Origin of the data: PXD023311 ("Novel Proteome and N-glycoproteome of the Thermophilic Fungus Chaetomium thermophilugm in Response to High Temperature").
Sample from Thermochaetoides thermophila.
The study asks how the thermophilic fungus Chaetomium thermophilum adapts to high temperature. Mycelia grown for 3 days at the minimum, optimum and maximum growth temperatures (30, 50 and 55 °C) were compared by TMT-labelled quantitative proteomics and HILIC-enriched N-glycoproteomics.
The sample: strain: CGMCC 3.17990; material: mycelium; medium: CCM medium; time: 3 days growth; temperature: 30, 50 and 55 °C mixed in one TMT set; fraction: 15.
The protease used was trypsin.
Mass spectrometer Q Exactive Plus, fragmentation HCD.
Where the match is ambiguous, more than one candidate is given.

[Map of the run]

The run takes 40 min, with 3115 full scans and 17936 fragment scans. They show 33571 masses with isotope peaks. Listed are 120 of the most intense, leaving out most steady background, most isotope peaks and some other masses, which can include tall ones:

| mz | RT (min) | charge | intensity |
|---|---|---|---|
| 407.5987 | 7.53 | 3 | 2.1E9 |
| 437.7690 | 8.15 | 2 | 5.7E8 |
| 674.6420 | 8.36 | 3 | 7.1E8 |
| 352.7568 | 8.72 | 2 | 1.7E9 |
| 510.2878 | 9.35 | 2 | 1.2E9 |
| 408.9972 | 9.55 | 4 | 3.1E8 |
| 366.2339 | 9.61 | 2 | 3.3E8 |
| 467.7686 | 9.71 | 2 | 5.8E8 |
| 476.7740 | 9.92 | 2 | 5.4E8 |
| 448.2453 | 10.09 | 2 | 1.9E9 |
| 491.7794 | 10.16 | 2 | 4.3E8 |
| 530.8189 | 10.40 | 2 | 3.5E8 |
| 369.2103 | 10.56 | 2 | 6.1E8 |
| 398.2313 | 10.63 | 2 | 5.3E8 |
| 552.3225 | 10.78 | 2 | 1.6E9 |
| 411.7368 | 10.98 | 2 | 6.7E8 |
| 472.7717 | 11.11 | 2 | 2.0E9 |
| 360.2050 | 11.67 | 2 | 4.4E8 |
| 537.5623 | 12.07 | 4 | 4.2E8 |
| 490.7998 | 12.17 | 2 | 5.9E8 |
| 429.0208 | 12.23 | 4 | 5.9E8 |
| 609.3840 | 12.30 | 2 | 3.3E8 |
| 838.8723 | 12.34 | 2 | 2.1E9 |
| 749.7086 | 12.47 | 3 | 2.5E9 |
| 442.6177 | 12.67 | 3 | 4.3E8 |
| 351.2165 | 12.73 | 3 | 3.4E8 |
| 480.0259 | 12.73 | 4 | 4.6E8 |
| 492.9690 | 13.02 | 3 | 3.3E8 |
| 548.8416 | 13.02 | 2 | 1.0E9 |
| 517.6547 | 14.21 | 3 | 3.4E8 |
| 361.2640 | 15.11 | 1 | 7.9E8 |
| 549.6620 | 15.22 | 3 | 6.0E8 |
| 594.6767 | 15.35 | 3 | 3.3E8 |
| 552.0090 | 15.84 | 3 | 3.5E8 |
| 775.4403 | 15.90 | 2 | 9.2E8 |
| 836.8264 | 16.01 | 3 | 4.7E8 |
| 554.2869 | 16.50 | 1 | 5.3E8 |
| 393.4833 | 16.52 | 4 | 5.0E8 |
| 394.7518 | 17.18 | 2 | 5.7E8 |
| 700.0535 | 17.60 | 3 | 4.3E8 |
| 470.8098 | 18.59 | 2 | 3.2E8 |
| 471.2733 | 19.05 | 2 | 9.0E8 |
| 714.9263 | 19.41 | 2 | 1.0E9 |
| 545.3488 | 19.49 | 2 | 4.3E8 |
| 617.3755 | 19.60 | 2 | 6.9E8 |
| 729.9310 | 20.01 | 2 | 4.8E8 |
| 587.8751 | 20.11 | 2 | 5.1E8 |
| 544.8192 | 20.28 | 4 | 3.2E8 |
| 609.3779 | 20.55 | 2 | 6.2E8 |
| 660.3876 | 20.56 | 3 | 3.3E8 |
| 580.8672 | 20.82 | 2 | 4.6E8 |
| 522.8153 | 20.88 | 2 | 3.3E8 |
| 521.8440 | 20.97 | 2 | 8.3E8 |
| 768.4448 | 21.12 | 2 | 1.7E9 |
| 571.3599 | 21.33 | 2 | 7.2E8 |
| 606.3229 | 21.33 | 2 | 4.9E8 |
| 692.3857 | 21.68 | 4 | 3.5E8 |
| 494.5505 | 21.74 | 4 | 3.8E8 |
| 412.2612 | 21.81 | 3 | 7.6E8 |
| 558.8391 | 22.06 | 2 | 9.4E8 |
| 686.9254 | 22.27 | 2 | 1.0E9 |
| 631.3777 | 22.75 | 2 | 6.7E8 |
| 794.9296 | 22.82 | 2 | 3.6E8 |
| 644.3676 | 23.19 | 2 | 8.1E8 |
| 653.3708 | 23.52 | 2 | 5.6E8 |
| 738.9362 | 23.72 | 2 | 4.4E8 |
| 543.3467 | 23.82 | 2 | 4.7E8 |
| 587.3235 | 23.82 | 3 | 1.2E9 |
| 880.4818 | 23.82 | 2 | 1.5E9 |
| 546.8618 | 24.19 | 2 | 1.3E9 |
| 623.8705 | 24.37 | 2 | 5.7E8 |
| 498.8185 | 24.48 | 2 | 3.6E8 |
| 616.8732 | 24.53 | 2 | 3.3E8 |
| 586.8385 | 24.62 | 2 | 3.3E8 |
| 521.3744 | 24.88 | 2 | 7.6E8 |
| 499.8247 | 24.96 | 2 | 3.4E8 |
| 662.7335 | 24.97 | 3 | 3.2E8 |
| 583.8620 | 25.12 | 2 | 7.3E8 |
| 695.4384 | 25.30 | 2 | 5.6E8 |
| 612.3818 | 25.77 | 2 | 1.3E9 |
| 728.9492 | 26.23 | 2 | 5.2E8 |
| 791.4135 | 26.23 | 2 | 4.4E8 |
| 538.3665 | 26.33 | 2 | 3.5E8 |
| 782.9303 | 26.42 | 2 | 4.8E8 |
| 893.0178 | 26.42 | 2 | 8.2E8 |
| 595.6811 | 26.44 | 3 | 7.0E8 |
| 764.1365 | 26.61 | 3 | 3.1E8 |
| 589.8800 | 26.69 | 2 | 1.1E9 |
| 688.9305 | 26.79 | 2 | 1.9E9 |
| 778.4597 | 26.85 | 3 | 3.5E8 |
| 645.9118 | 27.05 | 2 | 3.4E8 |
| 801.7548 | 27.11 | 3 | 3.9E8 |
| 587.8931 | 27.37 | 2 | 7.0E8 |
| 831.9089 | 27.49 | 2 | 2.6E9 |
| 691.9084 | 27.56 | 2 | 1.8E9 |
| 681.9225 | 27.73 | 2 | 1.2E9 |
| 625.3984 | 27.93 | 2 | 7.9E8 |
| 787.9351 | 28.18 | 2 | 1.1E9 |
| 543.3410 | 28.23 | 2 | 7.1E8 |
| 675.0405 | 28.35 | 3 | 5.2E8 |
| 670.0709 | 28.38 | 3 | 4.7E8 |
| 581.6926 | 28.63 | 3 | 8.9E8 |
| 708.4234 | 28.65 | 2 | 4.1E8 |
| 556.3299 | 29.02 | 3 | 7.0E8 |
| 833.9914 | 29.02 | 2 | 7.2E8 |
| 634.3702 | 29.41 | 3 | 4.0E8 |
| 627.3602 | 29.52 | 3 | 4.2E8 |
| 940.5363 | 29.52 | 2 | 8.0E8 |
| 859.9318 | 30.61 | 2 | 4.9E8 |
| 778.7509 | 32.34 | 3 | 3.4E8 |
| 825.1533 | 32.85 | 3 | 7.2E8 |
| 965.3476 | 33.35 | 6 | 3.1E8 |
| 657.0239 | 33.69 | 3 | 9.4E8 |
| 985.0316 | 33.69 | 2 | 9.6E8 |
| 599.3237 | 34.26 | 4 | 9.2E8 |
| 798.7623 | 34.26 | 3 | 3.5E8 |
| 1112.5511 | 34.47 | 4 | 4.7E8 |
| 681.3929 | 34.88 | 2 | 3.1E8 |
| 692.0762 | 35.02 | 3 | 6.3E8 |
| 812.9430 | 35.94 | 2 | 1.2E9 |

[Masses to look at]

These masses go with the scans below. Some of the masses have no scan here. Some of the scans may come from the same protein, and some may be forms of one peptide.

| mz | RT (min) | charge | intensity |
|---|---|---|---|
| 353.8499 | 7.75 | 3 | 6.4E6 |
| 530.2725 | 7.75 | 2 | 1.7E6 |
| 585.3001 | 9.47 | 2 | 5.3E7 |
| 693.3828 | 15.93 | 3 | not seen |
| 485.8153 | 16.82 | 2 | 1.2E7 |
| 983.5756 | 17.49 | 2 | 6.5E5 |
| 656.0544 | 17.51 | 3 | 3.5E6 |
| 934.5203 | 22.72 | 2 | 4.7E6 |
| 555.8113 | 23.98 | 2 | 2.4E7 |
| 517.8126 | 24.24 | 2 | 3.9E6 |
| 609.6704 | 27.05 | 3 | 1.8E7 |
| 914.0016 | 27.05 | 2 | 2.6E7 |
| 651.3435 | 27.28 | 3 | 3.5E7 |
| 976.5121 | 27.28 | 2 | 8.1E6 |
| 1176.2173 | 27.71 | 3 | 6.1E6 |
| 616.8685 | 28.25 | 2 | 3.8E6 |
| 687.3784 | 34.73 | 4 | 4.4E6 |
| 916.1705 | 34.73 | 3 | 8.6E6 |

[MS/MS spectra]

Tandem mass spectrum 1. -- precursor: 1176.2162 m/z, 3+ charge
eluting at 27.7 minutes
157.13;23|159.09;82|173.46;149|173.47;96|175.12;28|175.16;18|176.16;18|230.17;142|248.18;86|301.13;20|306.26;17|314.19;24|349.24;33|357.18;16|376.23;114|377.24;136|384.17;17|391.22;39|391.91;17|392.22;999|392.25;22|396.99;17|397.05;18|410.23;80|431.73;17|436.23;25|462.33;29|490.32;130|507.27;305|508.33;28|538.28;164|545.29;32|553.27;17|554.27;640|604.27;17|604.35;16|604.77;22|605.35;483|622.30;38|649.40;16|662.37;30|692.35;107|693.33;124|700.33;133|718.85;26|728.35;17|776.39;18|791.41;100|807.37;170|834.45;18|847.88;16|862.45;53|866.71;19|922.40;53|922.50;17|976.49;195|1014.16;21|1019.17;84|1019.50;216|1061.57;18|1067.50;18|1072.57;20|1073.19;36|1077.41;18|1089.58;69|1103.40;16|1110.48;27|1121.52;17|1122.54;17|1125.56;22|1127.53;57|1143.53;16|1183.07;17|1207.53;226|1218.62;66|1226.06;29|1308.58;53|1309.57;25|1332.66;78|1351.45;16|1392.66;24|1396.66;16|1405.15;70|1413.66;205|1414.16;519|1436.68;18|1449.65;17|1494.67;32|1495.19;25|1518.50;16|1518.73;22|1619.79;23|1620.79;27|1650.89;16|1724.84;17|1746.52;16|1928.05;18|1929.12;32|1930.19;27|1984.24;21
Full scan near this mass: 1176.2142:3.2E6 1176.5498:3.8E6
Peak identities: none
Peptide matches: no peptide assigned

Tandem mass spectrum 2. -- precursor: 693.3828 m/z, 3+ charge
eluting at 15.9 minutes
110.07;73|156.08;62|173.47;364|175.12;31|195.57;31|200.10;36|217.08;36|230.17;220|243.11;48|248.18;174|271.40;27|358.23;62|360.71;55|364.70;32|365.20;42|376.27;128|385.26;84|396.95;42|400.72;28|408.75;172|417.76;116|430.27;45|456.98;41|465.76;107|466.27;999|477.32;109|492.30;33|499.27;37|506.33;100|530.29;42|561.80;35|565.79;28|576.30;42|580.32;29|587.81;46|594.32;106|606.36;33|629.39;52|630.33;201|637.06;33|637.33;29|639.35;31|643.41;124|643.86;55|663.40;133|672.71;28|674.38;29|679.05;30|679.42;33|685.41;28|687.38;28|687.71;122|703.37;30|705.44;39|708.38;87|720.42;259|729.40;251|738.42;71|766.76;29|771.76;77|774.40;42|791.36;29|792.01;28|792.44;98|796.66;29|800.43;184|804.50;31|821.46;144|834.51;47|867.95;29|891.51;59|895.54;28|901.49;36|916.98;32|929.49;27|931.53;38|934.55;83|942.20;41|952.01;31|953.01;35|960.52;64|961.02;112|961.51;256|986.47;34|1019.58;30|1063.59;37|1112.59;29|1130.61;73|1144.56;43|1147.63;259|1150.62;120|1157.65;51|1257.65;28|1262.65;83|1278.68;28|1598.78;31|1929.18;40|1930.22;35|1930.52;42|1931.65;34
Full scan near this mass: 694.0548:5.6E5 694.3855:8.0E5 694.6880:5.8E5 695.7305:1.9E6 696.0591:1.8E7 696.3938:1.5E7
Peak identities: 230.17: intact tag | 376.27: y1 | 408.75: b3^2+ | 466.27: b4^2+ | 477.32: y2 | 530.29: b5^2+ | 594.32: b6^2+ | 643.86: b7^2+ | 663.40: y3 | 687.38: parent-H2O^3+ | 687.71: parent-NH3^3+ | 708.38: b8^2+ | 792.44: y4 | 891.51: y5 | 931.53: b4 | 1019.58: y6 | 1130.61: y7-NH3 | 1147.63: y7 | 1262.65: y8
Peptide matches:
1. (tmt)-NK(tmt)DN(deam)QQVEWTK(tmt) 99%

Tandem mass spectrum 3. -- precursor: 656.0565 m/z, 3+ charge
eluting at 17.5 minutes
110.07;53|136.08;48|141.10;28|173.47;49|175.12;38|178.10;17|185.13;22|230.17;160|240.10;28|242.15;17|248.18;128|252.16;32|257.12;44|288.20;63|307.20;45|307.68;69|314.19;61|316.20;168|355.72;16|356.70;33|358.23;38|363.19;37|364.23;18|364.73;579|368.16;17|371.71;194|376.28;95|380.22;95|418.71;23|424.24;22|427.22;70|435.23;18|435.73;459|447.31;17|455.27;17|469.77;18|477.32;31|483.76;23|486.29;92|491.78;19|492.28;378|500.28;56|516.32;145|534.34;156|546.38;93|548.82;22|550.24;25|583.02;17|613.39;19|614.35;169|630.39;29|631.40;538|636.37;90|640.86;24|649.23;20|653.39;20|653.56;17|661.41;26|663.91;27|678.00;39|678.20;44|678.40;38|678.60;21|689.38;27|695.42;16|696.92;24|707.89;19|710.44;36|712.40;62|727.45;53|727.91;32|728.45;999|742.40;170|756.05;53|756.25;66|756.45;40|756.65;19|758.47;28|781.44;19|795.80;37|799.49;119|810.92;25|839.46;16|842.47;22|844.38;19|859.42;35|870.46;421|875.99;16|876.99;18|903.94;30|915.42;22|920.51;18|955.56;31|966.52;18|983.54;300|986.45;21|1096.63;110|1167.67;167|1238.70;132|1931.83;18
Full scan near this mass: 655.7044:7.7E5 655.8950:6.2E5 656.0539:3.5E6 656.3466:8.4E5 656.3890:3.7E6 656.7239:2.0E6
Peak identities: 185.13: int LA | 230.17: intact tag | 242.15: int QL | 257.12: int QQ | 307.20: y4-H2O^2+ | 316.20: y4^2+ | 355.72: y5-H2O^2+ | 358.23: b1 | 364.73: y5^2+ | 376.28: y1 | 477.32: y2 | 486.29: b2 | 534.34: y3 | 613.39: y4-H2O | 614.35: b3 | 631.40: y4 | 710.44: y5-H2O | 728.45: y5 | 742.40: b4 | 799.49: y6 | 842.47: a5 | 870.46: b5 | 955.56: a6 | 966.52: b6-NH3 | 983.54: b6 | 1096.63: b7 | 1167.67: b8 | 1238.70: b9
Peptide matches:
1. (tmt)-QQQQQLLAAPPGTK(tmt) 99%

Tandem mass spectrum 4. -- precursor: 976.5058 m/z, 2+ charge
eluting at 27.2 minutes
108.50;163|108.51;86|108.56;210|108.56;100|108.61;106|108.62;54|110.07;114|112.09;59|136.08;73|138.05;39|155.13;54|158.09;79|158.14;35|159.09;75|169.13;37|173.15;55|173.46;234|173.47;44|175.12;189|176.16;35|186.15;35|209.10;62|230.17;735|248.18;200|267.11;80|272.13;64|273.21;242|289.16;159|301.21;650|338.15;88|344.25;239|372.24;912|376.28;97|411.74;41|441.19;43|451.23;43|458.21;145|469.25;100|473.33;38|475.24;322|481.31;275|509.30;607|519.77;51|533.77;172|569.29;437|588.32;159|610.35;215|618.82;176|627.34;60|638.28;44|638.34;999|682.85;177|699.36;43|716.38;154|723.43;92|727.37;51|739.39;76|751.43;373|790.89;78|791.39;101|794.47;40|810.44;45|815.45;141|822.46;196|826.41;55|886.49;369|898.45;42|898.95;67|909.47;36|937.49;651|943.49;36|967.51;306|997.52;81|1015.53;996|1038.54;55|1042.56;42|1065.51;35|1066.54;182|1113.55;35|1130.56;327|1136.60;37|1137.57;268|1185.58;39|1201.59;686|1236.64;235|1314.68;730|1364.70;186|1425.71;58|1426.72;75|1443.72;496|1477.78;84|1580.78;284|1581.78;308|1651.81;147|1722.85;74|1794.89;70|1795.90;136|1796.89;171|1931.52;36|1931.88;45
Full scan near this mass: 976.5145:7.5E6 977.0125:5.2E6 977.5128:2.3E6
Peak identities: 110.07: immonium H | 112.09: immonium R-NH3 | 158.09: y1-NH3 | 159.09: immonium W | 175.12: y1 | 209.10: int AH | 230.17: intact tag | 267.11: int HE | 272.13: y3-NH3 | 273.21: a1 | 289.16: y3 | 301.21: b1 | 338.15: int AHE | 344.25: a2 | 372.24: b2 | 451.23: int AHEI | 458.21: y4-NH3 | 475.24: y4 | 481.31: a3 | 509.30: b3 | 533.77: b8^2+ | 569.29: b9^2+ | 588.32: y5 | 610.35: a4 | 618.82: b10^2+ | 638.34: b4 | 682.85: b11^2+ | 699.36: y6-NH3 | 716.38: y6 | 723.43: a5 | 739.39: b12^2+ | 751.43: b5 | 790.89: y14^2+ | 791.39: y14^2+ isotope | 794.47: a6 | 815.45: y7 | 822.46: b6 | 826.41: y15^2+ | 886.49: y8 | 937.49: b7 | 967.51: parent-H2O^2+ | 997.52: y9-H2O | 1015.53: y9 | 1038.54: a8 | 1066.54: b8 | 1130.56: y10 | 1137.57: b9 | 1201.59: y11 | 1236.64: b10 | 1314.68: y12 | 1364.70: b11 | 1425.71: y13-H2O | 1426.72: y13-H2O isotope | 1443.72: y13 | 1477.78: b12 | 1580.78: y14 | 1581.78: y14 isotope | 1651.81: y15
Peptide matches:
1. (tmt)-AAHEIADEAVQIWGGR 90%

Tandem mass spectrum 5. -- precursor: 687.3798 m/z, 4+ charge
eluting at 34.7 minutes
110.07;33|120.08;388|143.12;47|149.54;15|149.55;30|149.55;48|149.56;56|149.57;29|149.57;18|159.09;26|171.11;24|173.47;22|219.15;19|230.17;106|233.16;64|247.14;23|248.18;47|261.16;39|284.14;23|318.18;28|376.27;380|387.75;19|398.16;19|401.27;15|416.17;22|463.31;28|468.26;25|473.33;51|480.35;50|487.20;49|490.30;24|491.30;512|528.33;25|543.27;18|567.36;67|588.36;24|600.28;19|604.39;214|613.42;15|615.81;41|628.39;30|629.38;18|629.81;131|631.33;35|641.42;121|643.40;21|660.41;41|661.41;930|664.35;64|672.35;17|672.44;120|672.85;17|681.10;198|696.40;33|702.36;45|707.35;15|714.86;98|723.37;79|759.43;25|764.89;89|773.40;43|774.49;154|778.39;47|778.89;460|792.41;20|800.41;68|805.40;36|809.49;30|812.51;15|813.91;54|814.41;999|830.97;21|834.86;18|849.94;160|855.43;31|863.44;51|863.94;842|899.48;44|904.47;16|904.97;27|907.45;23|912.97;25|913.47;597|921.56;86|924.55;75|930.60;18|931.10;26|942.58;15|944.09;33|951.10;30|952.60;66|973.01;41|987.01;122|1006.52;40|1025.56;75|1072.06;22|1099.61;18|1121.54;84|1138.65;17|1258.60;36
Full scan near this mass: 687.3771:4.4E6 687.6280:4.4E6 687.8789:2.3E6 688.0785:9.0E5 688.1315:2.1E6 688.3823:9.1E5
Peak identities: 110.07: immonium H | 120.08: immonium F | 143.12: int LG-CO | 159.09: immonium W | 171.11: int LG | 219.15: int VF-CO | 230.17: intact tag | 233.16: int FL-CO | 247.14: int VF | 261.16: int FL | 318.18: int FLG | 376.27: y1 | 387.75: y5^2+ | 491.30: y2 | 604.39: y3 | 629.81: b9^2+ | 643.40: y4-H2O | 661.41: y4 | 664.35: b4 | 714.86: b11^2+ | 774.49: y5 | 778.89: b12^2+ | 805.40: b13-H2O^2+ | 814.41: b13^2+ | 855.43: b14-NH3^2+ | 863.94: b14^2+ | 904.47: b15-H2O^2+ | 904.97: b15-NH3^2+ | 907.45: b6 | 913.47: b15^2+ | 921.56: y6 | 987.01: b16^2+ | 1006.52: b7 | 1072.06: b18^2+ | 1121.54: b8 | 1258.60: b9
Peptide matches:
1. (tmt)-TEGFWGVDHLGQAVVFLGLDK(tmt) 99%

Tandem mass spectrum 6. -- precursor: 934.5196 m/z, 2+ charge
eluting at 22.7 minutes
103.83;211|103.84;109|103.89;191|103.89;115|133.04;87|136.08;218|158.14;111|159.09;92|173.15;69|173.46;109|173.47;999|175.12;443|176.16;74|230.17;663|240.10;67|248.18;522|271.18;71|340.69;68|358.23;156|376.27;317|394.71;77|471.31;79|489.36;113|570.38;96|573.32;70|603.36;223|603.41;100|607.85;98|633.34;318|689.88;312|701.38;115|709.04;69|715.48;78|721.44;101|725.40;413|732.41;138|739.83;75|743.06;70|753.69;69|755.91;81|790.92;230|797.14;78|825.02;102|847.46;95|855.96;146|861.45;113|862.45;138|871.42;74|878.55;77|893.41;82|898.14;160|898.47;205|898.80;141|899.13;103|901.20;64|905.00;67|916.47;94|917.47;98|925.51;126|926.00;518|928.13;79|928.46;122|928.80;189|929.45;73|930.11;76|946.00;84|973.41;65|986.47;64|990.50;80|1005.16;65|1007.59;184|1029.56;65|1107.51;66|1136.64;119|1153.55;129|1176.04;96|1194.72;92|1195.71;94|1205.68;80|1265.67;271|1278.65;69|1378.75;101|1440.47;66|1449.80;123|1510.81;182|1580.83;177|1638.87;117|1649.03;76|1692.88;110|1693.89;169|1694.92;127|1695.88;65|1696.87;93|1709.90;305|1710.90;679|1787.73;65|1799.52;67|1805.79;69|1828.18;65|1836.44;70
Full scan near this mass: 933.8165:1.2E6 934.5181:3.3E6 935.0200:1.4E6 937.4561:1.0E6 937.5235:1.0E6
Peak identities: 136.08: immonium Y | 175.12: y1 | 230.17: intact tag | 271.18: y2-NH3 | 358.23: b1 | 603.36: y5 | 633.34: b6^2+ | 689.88: b7^2+ | 715.48: b2 | 725.40: b8^2+ | 732.41: y6 | 755.91: y10^2+ | 790.92: b9^2+ | 847.46: b10^2+ | 861.45: y7 | 878.55: b3 | 925.51: parent-H2O^2+ | 926.00: parent-NH3^2+ | 990.50: y8 | 1007.59: b4 | 1136.64: b5 | 1153.55: y9 | 1265.67: b6 | 1378.75: b7 | 1449.80: b8 | 1510.81: y10 | 1580.83: b9
Peptide matches:
1. (tmt)-QK(tmt)YEEEIAMLR 99%

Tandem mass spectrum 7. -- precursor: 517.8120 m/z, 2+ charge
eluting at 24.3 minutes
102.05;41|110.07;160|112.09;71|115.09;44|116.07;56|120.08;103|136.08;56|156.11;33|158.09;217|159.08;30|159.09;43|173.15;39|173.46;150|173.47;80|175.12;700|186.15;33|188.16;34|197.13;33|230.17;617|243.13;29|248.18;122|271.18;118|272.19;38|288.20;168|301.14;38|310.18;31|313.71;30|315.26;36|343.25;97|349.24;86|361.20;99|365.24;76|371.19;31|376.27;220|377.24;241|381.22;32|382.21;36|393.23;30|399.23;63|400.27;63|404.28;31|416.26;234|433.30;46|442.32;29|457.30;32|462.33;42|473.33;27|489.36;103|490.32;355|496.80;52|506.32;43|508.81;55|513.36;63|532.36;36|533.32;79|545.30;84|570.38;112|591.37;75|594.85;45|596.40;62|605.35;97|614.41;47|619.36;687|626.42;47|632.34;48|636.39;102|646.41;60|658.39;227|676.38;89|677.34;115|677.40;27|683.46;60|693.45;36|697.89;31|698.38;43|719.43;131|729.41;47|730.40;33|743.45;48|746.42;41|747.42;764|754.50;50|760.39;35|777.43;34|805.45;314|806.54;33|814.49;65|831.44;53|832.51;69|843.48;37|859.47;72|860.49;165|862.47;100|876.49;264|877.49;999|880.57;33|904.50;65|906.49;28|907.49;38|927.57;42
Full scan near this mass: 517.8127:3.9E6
Peak identities: none
Peptide matches: no confident match

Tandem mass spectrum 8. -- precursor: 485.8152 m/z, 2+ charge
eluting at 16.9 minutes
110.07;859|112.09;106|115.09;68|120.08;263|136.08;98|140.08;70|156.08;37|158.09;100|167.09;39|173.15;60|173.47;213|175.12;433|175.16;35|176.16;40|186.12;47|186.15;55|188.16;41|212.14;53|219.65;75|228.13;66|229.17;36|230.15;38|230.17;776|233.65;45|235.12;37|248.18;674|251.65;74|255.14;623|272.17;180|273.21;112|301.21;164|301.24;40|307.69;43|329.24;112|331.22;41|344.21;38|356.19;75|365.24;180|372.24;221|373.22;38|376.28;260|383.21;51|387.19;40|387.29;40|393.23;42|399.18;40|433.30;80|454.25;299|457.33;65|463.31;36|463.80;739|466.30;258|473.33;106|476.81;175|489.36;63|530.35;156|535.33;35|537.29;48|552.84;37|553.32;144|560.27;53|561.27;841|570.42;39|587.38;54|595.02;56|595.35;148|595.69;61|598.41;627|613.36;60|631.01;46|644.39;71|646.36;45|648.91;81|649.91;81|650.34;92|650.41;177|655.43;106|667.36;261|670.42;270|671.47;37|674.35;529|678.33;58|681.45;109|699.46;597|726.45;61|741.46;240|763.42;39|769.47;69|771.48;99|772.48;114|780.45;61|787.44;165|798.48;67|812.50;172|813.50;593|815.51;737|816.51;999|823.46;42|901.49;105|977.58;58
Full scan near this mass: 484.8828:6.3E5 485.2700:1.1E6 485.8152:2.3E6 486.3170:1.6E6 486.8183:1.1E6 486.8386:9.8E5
Peak identities: 112.09: immonium R-NH3 | 158.09: y1-NH3 | 175.12: y1 | 230.17: intact tag | 255.14: y2-NH3 | 272.17: y2 | 273.21: a1 | 301.21: b1 | 356.19: y3-NH3 | 372.24: b2 | 373.22: y3 | 457.33: a3 | 476.81: parent-H2O^2+ | 570.42: a4 | 598.41: b4 | 670.42: y6 | 671.47: a5 | 681.45: b5-H2O | 699.46: b5
Peptide matches:
1. (tmt)-AALLTPR 95%

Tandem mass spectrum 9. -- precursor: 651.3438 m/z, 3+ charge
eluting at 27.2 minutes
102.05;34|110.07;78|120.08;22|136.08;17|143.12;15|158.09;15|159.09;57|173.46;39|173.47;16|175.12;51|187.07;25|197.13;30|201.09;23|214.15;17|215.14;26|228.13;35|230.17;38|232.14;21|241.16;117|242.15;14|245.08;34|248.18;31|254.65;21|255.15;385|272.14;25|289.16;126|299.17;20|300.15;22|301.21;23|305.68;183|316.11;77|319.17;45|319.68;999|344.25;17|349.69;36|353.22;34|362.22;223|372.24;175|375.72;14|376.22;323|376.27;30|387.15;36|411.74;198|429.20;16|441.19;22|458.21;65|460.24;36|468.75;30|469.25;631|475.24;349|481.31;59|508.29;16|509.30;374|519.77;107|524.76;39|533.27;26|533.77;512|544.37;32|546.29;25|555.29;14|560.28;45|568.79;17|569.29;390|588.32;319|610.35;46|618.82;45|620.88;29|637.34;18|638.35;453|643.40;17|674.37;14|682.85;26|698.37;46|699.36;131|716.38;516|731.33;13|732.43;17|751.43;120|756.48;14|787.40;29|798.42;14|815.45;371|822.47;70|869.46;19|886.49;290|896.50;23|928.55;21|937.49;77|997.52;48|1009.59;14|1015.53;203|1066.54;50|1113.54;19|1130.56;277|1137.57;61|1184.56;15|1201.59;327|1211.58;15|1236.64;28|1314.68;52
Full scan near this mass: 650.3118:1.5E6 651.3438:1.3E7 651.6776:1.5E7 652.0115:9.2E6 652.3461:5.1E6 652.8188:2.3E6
The same neutral mass as scan 4, in a different charge state and at about the same time. Shared peaks include scan 4's y5, y6, y7, y8, y9, y10, y11 and y12.
Peak identities: 102.05: immonium E | 110.07: immonium H | 158.09: y1-NH3 | 159.09: immonium W | 175.12: y1 | 187.07: int AD | 201.09: int EA | 214.15: int QI-CO | 228.13: int VQ | 230.17: intact tag | 232.14: y2 | 242.15: int QI | 245.08: int DE | 255.15: b3^2+ | 272.14: y3-NH3 | 289.16: y3 | 299.17: int AVQ | 300.15: int IAD | 301.21: b1 | 316.11: int ADE | 319.68: b4^2+ | 344.25: a2 | 372.24: b2 | 376.22: b5^2+ | 387.15: int ADEA | 411.74: b6^2+ | 429.20: int EIAD | 458.21: y4-NH3 | 460.24: b7-H2O^2+ | 469.25: b7^2+ | 475.24: y4 | 481.31: a3 | 509.30: b3 | 524.76: b8-H2O^2+ | 533.77: b8^2+ | 560.28: b9-H2O^2+ | 569.29: b9^2+ | 588.32: y5 | 610.35: a4 | 618.82: b10^2+ | 638.35: b4 | 682.85: b11^2+ | 699.36: y6-NH3 | 716.38: y6 | 751.43: b5 | 798.42: y7-NH3 | 815.45: y7 | 822.47: b6 | 869.46: y8-NH3 | 886.49: y8 | 937.49: b7 | 997.52: y9-H2O | 1015.53: y9 | 1066.54: b8 | 1113.54: y10-NH3 | 1130.56: y10 | 1137.57: b9 | 1184.56: y11-NH3 | 1201.59: y11 | 1236.64: b10 | 1314.68: y12
Peptide matches:
1. (tmt)-AAHEIADEAVQIWGGR 99%

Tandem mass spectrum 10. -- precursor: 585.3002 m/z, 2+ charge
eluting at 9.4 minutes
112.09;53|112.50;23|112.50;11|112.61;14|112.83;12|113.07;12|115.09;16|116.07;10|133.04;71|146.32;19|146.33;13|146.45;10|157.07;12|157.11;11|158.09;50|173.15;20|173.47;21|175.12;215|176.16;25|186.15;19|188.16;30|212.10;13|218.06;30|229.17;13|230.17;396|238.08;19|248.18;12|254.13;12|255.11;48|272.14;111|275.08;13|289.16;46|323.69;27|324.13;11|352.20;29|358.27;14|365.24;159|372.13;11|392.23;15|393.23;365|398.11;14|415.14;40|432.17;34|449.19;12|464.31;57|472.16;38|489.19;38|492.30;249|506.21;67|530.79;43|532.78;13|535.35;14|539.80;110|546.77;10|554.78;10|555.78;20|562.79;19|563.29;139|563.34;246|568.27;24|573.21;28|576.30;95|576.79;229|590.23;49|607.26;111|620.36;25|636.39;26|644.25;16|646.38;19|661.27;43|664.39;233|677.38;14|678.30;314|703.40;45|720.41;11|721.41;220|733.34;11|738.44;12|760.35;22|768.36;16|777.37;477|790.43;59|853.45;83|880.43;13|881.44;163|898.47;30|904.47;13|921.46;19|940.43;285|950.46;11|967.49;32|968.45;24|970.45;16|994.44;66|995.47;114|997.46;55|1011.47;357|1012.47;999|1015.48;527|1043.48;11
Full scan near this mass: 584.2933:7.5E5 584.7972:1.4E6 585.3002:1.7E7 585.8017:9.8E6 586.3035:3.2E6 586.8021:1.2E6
Peak identities: 112.09: immonium R-NH3 | 133.04: immonium C(cam) | 157.11: y1-H2O | 158.09: y1-NH3 | 175.12: y1 | 218.06: int GC(cam) | 230.17: intact tag | 272.14: y2-NH3 | 275.08: int C(cam)N | 289.16: y2 | 365.24: a1 | 393.23: b1 | 432.17: y3-NH3 | 449.19: y3 | 464.31: a2 | 489.19: y4-NH3 | 492.30: b2 | 506.21: y4 | 535.35: a3 | 563.34: b3 | 576.30: parent-H2O^2+ | 576.79: parent-NH3^2+ | 590.23: y5-NH3 | 607.26: y5 | 636.39: a4 | 646.38: b4-H2O | 661.27: y6-NH3 | 664.39: b4 | 678.30: y6 | 703.40: b5-H2O | 721.41: b5 | 760.35: y7-NH3 | 777.37: y7 | 853.45: a6 | 881.44: b6
Peptide matches:
1. (tmt)-YVATGC(cam)NR 99%

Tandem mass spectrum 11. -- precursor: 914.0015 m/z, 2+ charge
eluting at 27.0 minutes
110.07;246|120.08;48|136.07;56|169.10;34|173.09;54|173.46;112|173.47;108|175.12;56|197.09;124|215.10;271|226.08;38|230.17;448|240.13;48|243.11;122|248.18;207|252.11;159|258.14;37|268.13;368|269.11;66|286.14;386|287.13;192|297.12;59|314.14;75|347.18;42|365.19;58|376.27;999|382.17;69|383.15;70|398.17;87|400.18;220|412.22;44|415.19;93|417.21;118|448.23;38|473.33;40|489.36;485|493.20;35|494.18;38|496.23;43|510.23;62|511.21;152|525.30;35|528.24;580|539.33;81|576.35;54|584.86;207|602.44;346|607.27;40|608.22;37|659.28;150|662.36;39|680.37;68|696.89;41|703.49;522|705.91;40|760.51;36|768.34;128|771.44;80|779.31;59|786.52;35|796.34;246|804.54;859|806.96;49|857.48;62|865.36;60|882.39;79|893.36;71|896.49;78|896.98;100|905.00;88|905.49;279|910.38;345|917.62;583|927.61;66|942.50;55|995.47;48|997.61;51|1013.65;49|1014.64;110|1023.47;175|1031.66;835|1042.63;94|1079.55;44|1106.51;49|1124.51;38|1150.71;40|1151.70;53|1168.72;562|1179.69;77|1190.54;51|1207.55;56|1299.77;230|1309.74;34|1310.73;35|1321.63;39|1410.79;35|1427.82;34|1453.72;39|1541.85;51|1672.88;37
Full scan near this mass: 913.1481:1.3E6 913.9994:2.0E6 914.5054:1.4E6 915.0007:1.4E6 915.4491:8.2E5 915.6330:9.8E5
Peak identities: 110.07: immonium H | 173.09: int TA | 197.09: b2-H2O | 215.10: b2 | 230.17: intact tag | 243.11: int NQ | 252.11: int HN | 258.14: a3 | 268.13: b3-H2O | 269.11: int MH | 286.14: b3 | 287.13: int TAN | 314.14: int ANQ | 365.19: int HNL | 376.27: y1 | 382.17: b4-H2O | 383.15: int MHN | 400.18: b4 | 415.19: int TANQ | 489.36: y2 | 496.23: int MHNL | 510.23: b5-H2O | 511.21: b5-NH3 | 528.24: b5 | 576.35: y8-NH3^2+ | 584.86: y8^2+ | 602.44: y3 | 659.28: b6 | 703.49: y4 | 705.91: y10-NH3^2+ | 768.34: a7 | 771.44: y11^2+ | 779.31: b7-NH3 | 786.52: y5-H2O | 796.34: b7 | 804.54: y5 | 806.96: y12^2+ | 857.48: y13^2+ | 882.39: a8 | 893.36: b8-NH3 | 905.00: parent-H2O^2+ | 905.49: parent-NH3^2+ | 910.38: b8 | 917.62: y6 | 995.47: a9 | 1013.65: y7-H2O | 1014.64: y7-NH3 | 1023.47: b9 | 1031.66: y7 | 1106.51: b10-H2O | 1124.51: b10 | 1150.71: y8-H2O | 1151.70: y8-NH3 | 1168.72: y8 | 1207.55: b11-H2O | 1299.77: y9 | 1410.79: y10-NH3 | 1427.82: y10 | 1541.85: y11
Peptide matches:
1. (ac)-ATANQMHNLTTLIK(tmt) 99%

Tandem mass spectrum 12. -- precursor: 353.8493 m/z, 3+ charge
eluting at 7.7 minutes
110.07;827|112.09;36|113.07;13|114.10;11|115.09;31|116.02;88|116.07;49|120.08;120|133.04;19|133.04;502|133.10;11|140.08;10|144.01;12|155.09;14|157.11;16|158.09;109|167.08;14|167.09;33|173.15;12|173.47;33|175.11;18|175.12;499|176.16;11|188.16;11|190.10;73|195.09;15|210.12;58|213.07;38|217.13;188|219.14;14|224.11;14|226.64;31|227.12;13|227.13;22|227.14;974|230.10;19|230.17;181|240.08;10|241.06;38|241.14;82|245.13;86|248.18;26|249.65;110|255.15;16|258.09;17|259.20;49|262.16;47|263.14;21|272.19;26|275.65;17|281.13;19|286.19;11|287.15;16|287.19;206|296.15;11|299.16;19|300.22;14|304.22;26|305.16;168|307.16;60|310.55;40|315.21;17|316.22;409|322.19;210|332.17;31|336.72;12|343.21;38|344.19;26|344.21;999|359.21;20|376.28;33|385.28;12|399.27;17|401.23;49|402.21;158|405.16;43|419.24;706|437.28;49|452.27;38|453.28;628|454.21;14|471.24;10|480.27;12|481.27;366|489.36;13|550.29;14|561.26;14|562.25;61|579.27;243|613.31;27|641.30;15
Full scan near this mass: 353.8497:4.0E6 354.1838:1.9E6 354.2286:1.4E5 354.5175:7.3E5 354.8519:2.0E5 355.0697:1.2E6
Peak identities: 110.07: immonium H | 112.09: immonium R-NH3 | 120.08: immonium F | 133.04: immonium C(cam) | 157.11: y1-H2O | 158.09: y1-NH3 | 167.09: int GH-CO | 175.12: y1 | 195.09: int GH | 210.12: y3^2+ | 217.13: int PF-CO | 230.10: int C(cam)P-CO | 230.17: intact tag | 241.14: b3^2+ | 245.13: int PF | 258.09: int C(cam)P | 259.20: a1 | 287.19: b1 | 305.16: y2-NH3 | 316.22: a2 | 322.19: y2 | 344.21: b2 | 401.23: y3-H2O | 402.21: y3-NH3 | 405.16: int C(cam)PF | 419.24: y3 | 453.28: a3 | 481.27: b3 | 561.26: y4-H2O | 562.25: y4-NH3 | 579.27: y4 | 613.31: a4 | 641.30: b4
Peptide matches:
1. (tmt)-GGHC(cam)PFR 99%

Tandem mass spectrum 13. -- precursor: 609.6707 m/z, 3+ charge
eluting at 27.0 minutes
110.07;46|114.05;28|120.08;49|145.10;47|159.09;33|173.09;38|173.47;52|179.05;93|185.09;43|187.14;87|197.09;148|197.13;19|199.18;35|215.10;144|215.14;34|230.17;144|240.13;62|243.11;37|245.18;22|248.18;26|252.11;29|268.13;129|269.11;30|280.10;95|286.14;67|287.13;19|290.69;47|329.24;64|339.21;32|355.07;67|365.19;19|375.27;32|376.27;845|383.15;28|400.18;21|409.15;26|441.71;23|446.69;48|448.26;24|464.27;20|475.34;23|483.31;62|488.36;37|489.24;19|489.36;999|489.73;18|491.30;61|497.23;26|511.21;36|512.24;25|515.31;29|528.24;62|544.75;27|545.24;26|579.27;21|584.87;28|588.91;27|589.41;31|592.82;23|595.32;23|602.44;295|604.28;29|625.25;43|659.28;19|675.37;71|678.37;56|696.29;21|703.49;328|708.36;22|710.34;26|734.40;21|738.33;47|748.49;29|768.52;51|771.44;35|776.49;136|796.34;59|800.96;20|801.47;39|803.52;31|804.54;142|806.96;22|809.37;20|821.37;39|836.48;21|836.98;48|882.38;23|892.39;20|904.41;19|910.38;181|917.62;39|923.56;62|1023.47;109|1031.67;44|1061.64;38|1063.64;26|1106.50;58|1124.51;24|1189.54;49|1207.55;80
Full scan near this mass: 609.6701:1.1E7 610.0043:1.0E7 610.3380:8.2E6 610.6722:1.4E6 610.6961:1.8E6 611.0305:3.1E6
The same neutral mass as scan 11, in a different charge state and at about the same time. The peaks in common include scan 11's y3, y4, y5, y6, y7, y8^2+, y11^2+ and y12^2+.
Peak identities: 110.07: immonium H | 114.05: b1 | 145.10: int TA-CO | 173.09: int TA | 187.14: int LT-CO | 197.09: b2-H2O | 197.13: int LT-H2O | 215.10: b2 | 215.14: int LT | 230.17: intact tag | 243.11: int NQ | 245.18: y2^2+ | 252.11: int HN | 268.13: b3-H2O | 269.11: int MH | 286.14: b3 | 287.13: int TAN | 365.19: int HNL | 376.27: y1 | 383.15: int MHN | 400.18: b4 | 446.69: b8-H2O^2+ | 489.36: y2 | 511.21: int NQMH | 512.24: b9^2+ | 528.24: b5 | 584.87: y8^2+ | 602.44: y3 | 604.28: b11-H2O^2+ | 659.28: b6 | 703.49: y4 | 771.44: y11^2+ | 796.34: b7 | 804.54: y5 | 806.96: y12^2+ | 882.38: a8 | 910.38: b8 | 917.62: y6 | 1023.47: b9 | 1031.67: y7 | 1106.50: b10-H2O | 1124.51: b10 | 1207.55: b11-H2O
Peptide matches:
1. (ac)-ATANQMHNLTTLIK(tmt) 99%

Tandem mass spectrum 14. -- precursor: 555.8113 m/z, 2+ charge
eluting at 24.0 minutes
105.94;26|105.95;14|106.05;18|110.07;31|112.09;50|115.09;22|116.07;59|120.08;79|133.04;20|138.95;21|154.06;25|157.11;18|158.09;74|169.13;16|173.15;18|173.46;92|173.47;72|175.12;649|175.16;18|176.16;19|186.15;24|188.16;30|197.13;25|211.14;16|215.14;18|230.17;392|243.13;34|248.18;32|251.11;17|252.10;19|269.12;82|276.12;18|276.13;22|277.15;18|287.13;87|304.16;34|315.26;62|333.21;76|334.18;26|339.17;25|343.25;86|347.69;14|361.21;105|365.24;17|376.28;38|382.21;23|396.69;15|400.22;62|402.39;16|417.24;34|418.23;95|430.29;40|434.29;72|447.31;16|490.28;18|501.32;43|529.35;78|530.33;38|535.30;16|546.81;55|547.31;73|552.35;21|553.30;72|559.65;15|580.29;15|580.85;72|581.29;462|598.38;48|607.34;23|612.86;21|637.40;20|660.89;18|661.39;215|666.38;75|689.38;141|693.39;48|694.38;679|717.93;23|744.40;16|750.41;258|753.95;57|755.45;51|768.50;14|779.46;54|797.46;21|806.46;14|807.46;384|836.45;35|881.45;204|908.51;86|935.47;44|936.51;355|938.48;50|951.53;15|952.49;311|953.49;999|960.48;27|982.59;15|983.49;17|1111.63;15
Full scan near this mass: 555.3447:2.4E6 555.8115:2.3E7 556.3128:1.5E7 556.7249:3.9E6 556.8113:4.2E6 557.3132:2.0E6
Peak identities: 112.09: immonium R-NH3 | 157.11: y1-H2O | 158.09: y1-NH3 | 175.12: y1 | 215.14: int LE-CO | 230.17: intact tag | 243.13: int LE | 277.15: int YL | 287.13: y2-NH3 | 304.16: y2 | 333.21: a1 | 334.18: int GYL | 361.21: b1 | 400.22: b2-H2O | 417.24: y3 | 418.23: b2 | 530.33: y4 | 546.81: parent-H2O^2+ | 547.31: parent-H2O^2+ isotope | 553.30: a3 | 581.29: b3 | 666.38: a4 | 693.39: y5 | 694.38: b4 | 750.41: y6 | 779.46: a5 | 807.46: b5 | 908.51: a6 | 936.51: b6
Peptide matches:
1. (tmt)-MGYLLER 99%

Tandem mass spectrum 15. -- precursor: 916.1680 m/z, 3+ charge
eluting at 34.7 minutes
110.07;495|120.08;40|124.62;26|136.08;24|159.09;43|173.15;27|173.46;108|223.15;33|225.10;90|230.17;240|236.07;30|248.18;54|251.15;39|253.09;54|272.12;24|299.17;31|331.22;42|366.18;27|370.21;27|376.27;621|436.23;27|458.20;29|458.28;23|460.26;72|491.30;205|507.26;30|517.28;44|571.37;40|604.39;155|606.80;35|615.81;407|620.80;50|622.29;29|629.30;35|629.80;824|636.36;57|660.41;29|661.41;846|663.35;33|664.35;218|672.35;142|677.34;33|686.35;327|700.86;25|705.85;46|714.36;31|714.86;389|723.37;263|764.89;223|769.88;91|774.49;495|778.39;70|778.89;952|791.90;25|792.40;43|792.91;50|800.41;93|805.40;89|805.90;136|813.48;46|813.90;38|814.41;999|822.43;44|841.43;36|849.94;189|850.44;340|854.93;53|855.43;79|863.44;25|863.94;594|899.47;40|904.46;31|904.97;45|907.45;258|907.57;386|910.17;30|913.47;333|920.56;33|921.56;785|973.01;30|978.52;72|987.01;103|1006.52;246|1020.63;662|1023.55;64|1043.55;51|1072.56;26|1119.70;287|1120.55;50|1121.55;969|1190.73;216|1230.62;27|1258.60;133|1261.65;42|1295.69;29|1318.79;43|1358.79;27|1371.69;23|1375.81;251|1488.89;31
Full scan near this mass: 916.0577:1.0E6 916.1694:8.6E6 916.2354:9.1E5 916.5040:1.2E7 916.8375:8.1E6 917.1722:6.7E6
Same neutral mass as scan 5, in a different charge state and at about the same time. Recurring here: that scan's b15^2+, b16^2+, y1, y2, y3, y4, y5 and y6.
Peak identities: 110.07: immonium H | 120.08: immonium F | 159.09: immonium W | 223.15: int HL-CO | 225.10: int DH-CO | 230.17: intact tag | 251.15: int HL | 253.09: int DH | 272.12: int GVD | 299.17: int LGQ | 331.22: b1 | 366.18: int DHL | 370.21: int LGQA | 376.27: y1 | 436.23: int HLGQ | 458.20: int WGVD | 460.26: b2 | 491.30: y2 | 517.28: b3 | 604.39: y3 | 620.80: b9-H2O^2+ | 629.80: b9^2+ | 636.36: a4 | 661.41: y4 | 664.35: b4 | 677.34: b10-H2O^2+ | 686.35: b10^2+ | 705.85: b11-H2O^2+ | 714.86: b11^2+ | 769.88: b12-H2O^2+ | 774.49: y5 | 778.89: b12^2+ | 805.40: b13-H2O^2+ | 805.90: b13-NH3^2+ | 813.48: y13^2+ | 814.41: b13^2+ | 822.43: a5 | 850.44: b5 | 854.93: b14-H2O^2+ | 855.43: b14-NH3^2+ | 863.94: b14^2+ | 904.46: b15-H2O^2+ | 904.97: b15-NH3^2+ | 907.45: b6 | 910.17: parent-H2O^3+ | 913.47: b15^2+ | 921.56: y6 | 978.52: a7 | 987.01: b16^2+ | 1006.52: b7 | 1020.63: y7 | 1043.55: b17^2+ | 1119.70: y8 | 1121.55: b8 | 1190.73: y9 | 1258.60: b9 | 1318.79: y10 | 1358.79: y11-NH3 | 1371.69: b10 | 1375.81: y11 | 1488.89: y12
Peptide matches:
1. (tmt)-TEGFWGVDHLGQAVVFLGLDK(tmt) 99%

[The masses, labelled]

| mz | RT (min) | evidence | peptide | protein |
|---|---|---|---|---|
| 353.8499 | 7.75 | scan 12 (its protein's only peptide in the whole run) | (tmt)-GGHC(cam)PFR | Hmp-phosphate kinase (HMP-P kinase)-like protein (G0SFM3) (rests on one peptide) |
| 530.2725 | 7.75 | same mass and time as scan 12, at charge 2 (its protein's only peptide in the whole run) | (tmt)-GGHC(cam)PFR | Hmp-phosphate kinase (HMP-P kinase)-like protein (G0SFM3) (rests on one peptide) |
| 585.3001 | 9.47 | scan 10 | (tmt)-YVATGC(cam)NR | Putative transcriptional repressor protein (G0SHJ3) |
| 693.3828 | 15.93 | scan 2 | (tmt)-NK(tmt)DN(deam)QQVEWTK(tmt) | Adenylyl cyclase-associated protein (G0S645) |
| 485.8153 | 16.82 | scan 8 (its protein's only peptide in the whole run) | (tmt)-AALLTPR | Fatty acid hydroxylase domain-containing protein (G0SHH2) (rests on one peptide) |
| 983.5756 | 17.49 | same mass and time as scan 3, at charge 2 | (tmt)-QQQQQLLAAPPGTK(tmt) | Ras-like protein (G0SDF9) |
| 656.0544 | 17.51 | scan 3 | (tmt)-QQQQQLLAAPPGTK(tmt) | Ras-like protein (G0SDF9) |
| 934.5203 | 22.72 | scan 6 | (tmt)-QK(tmt)YEEEIAMLR | Putative transcriptional repressor protein (G0SHJ3) |
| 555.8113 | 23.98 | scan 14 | (tmt)-MGYLLER | Putative transcriptional repressor protein (G0SHJ3) |
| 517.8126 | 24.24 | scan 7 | unlabelled | - |
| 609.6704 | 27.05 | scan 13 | (ac)-ATANQMHNLTTLIK(tmt) | Adenylyl cyclase-associated protein (G0S645) |
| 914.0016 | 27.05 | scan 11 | (ac)-ATANQMHNLTTLIK(tmt) | Adenylyl cyclase-associated protein (G0S645) |
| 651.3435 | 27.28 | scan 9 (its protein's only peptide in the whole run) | (tmt)-AAHEIADEAVQIWGGR | Acyl-CoA dehydrogenase-like protein (G0SED4) (rests on one peptide) |
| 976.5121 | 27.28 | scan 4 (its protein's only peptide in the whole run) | (tmt)-AAHEIADEAVQIWGGR | Acyl-CoA dehydrogenase-like protein (G0SED4) (rests on one peptide) |
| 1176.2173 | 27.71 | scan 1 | unlabelled | - |
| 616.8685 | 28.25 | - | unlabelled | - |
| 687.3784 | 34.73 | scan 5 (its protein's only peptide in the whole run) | (tmt)-TEGFWGVDHLGQAVVFLGLDK(tmt) | Glutathione S-transferase kappa (G0RZH4) (rests on one peptide) |
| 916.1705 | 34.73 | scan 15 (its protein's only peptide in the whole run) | (tmt)-TEGFWGVDHLGQAVVFLGLDK(tmt) | Glutathione S-transferase kappa (G0RZH4) (rests on one peptide) |

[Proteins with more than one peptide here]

- Scans 2, 11 and 13: 2 peptides of Adenylyl cyclase-associated protein (CTHT_0034130, G0S645, Chaetomium thermophilum). These scans cover residues 2-15 and 217-227 of its 540 residues.
- Scans 6, 10 and 14: 3 peptides of Putative transcriptional repressor protein (CTHT_0070220, G0SHJ3, Chaetomium thermophilum). These scans cover residues 75-85, 327-334 and 474-480 of its 624 residues.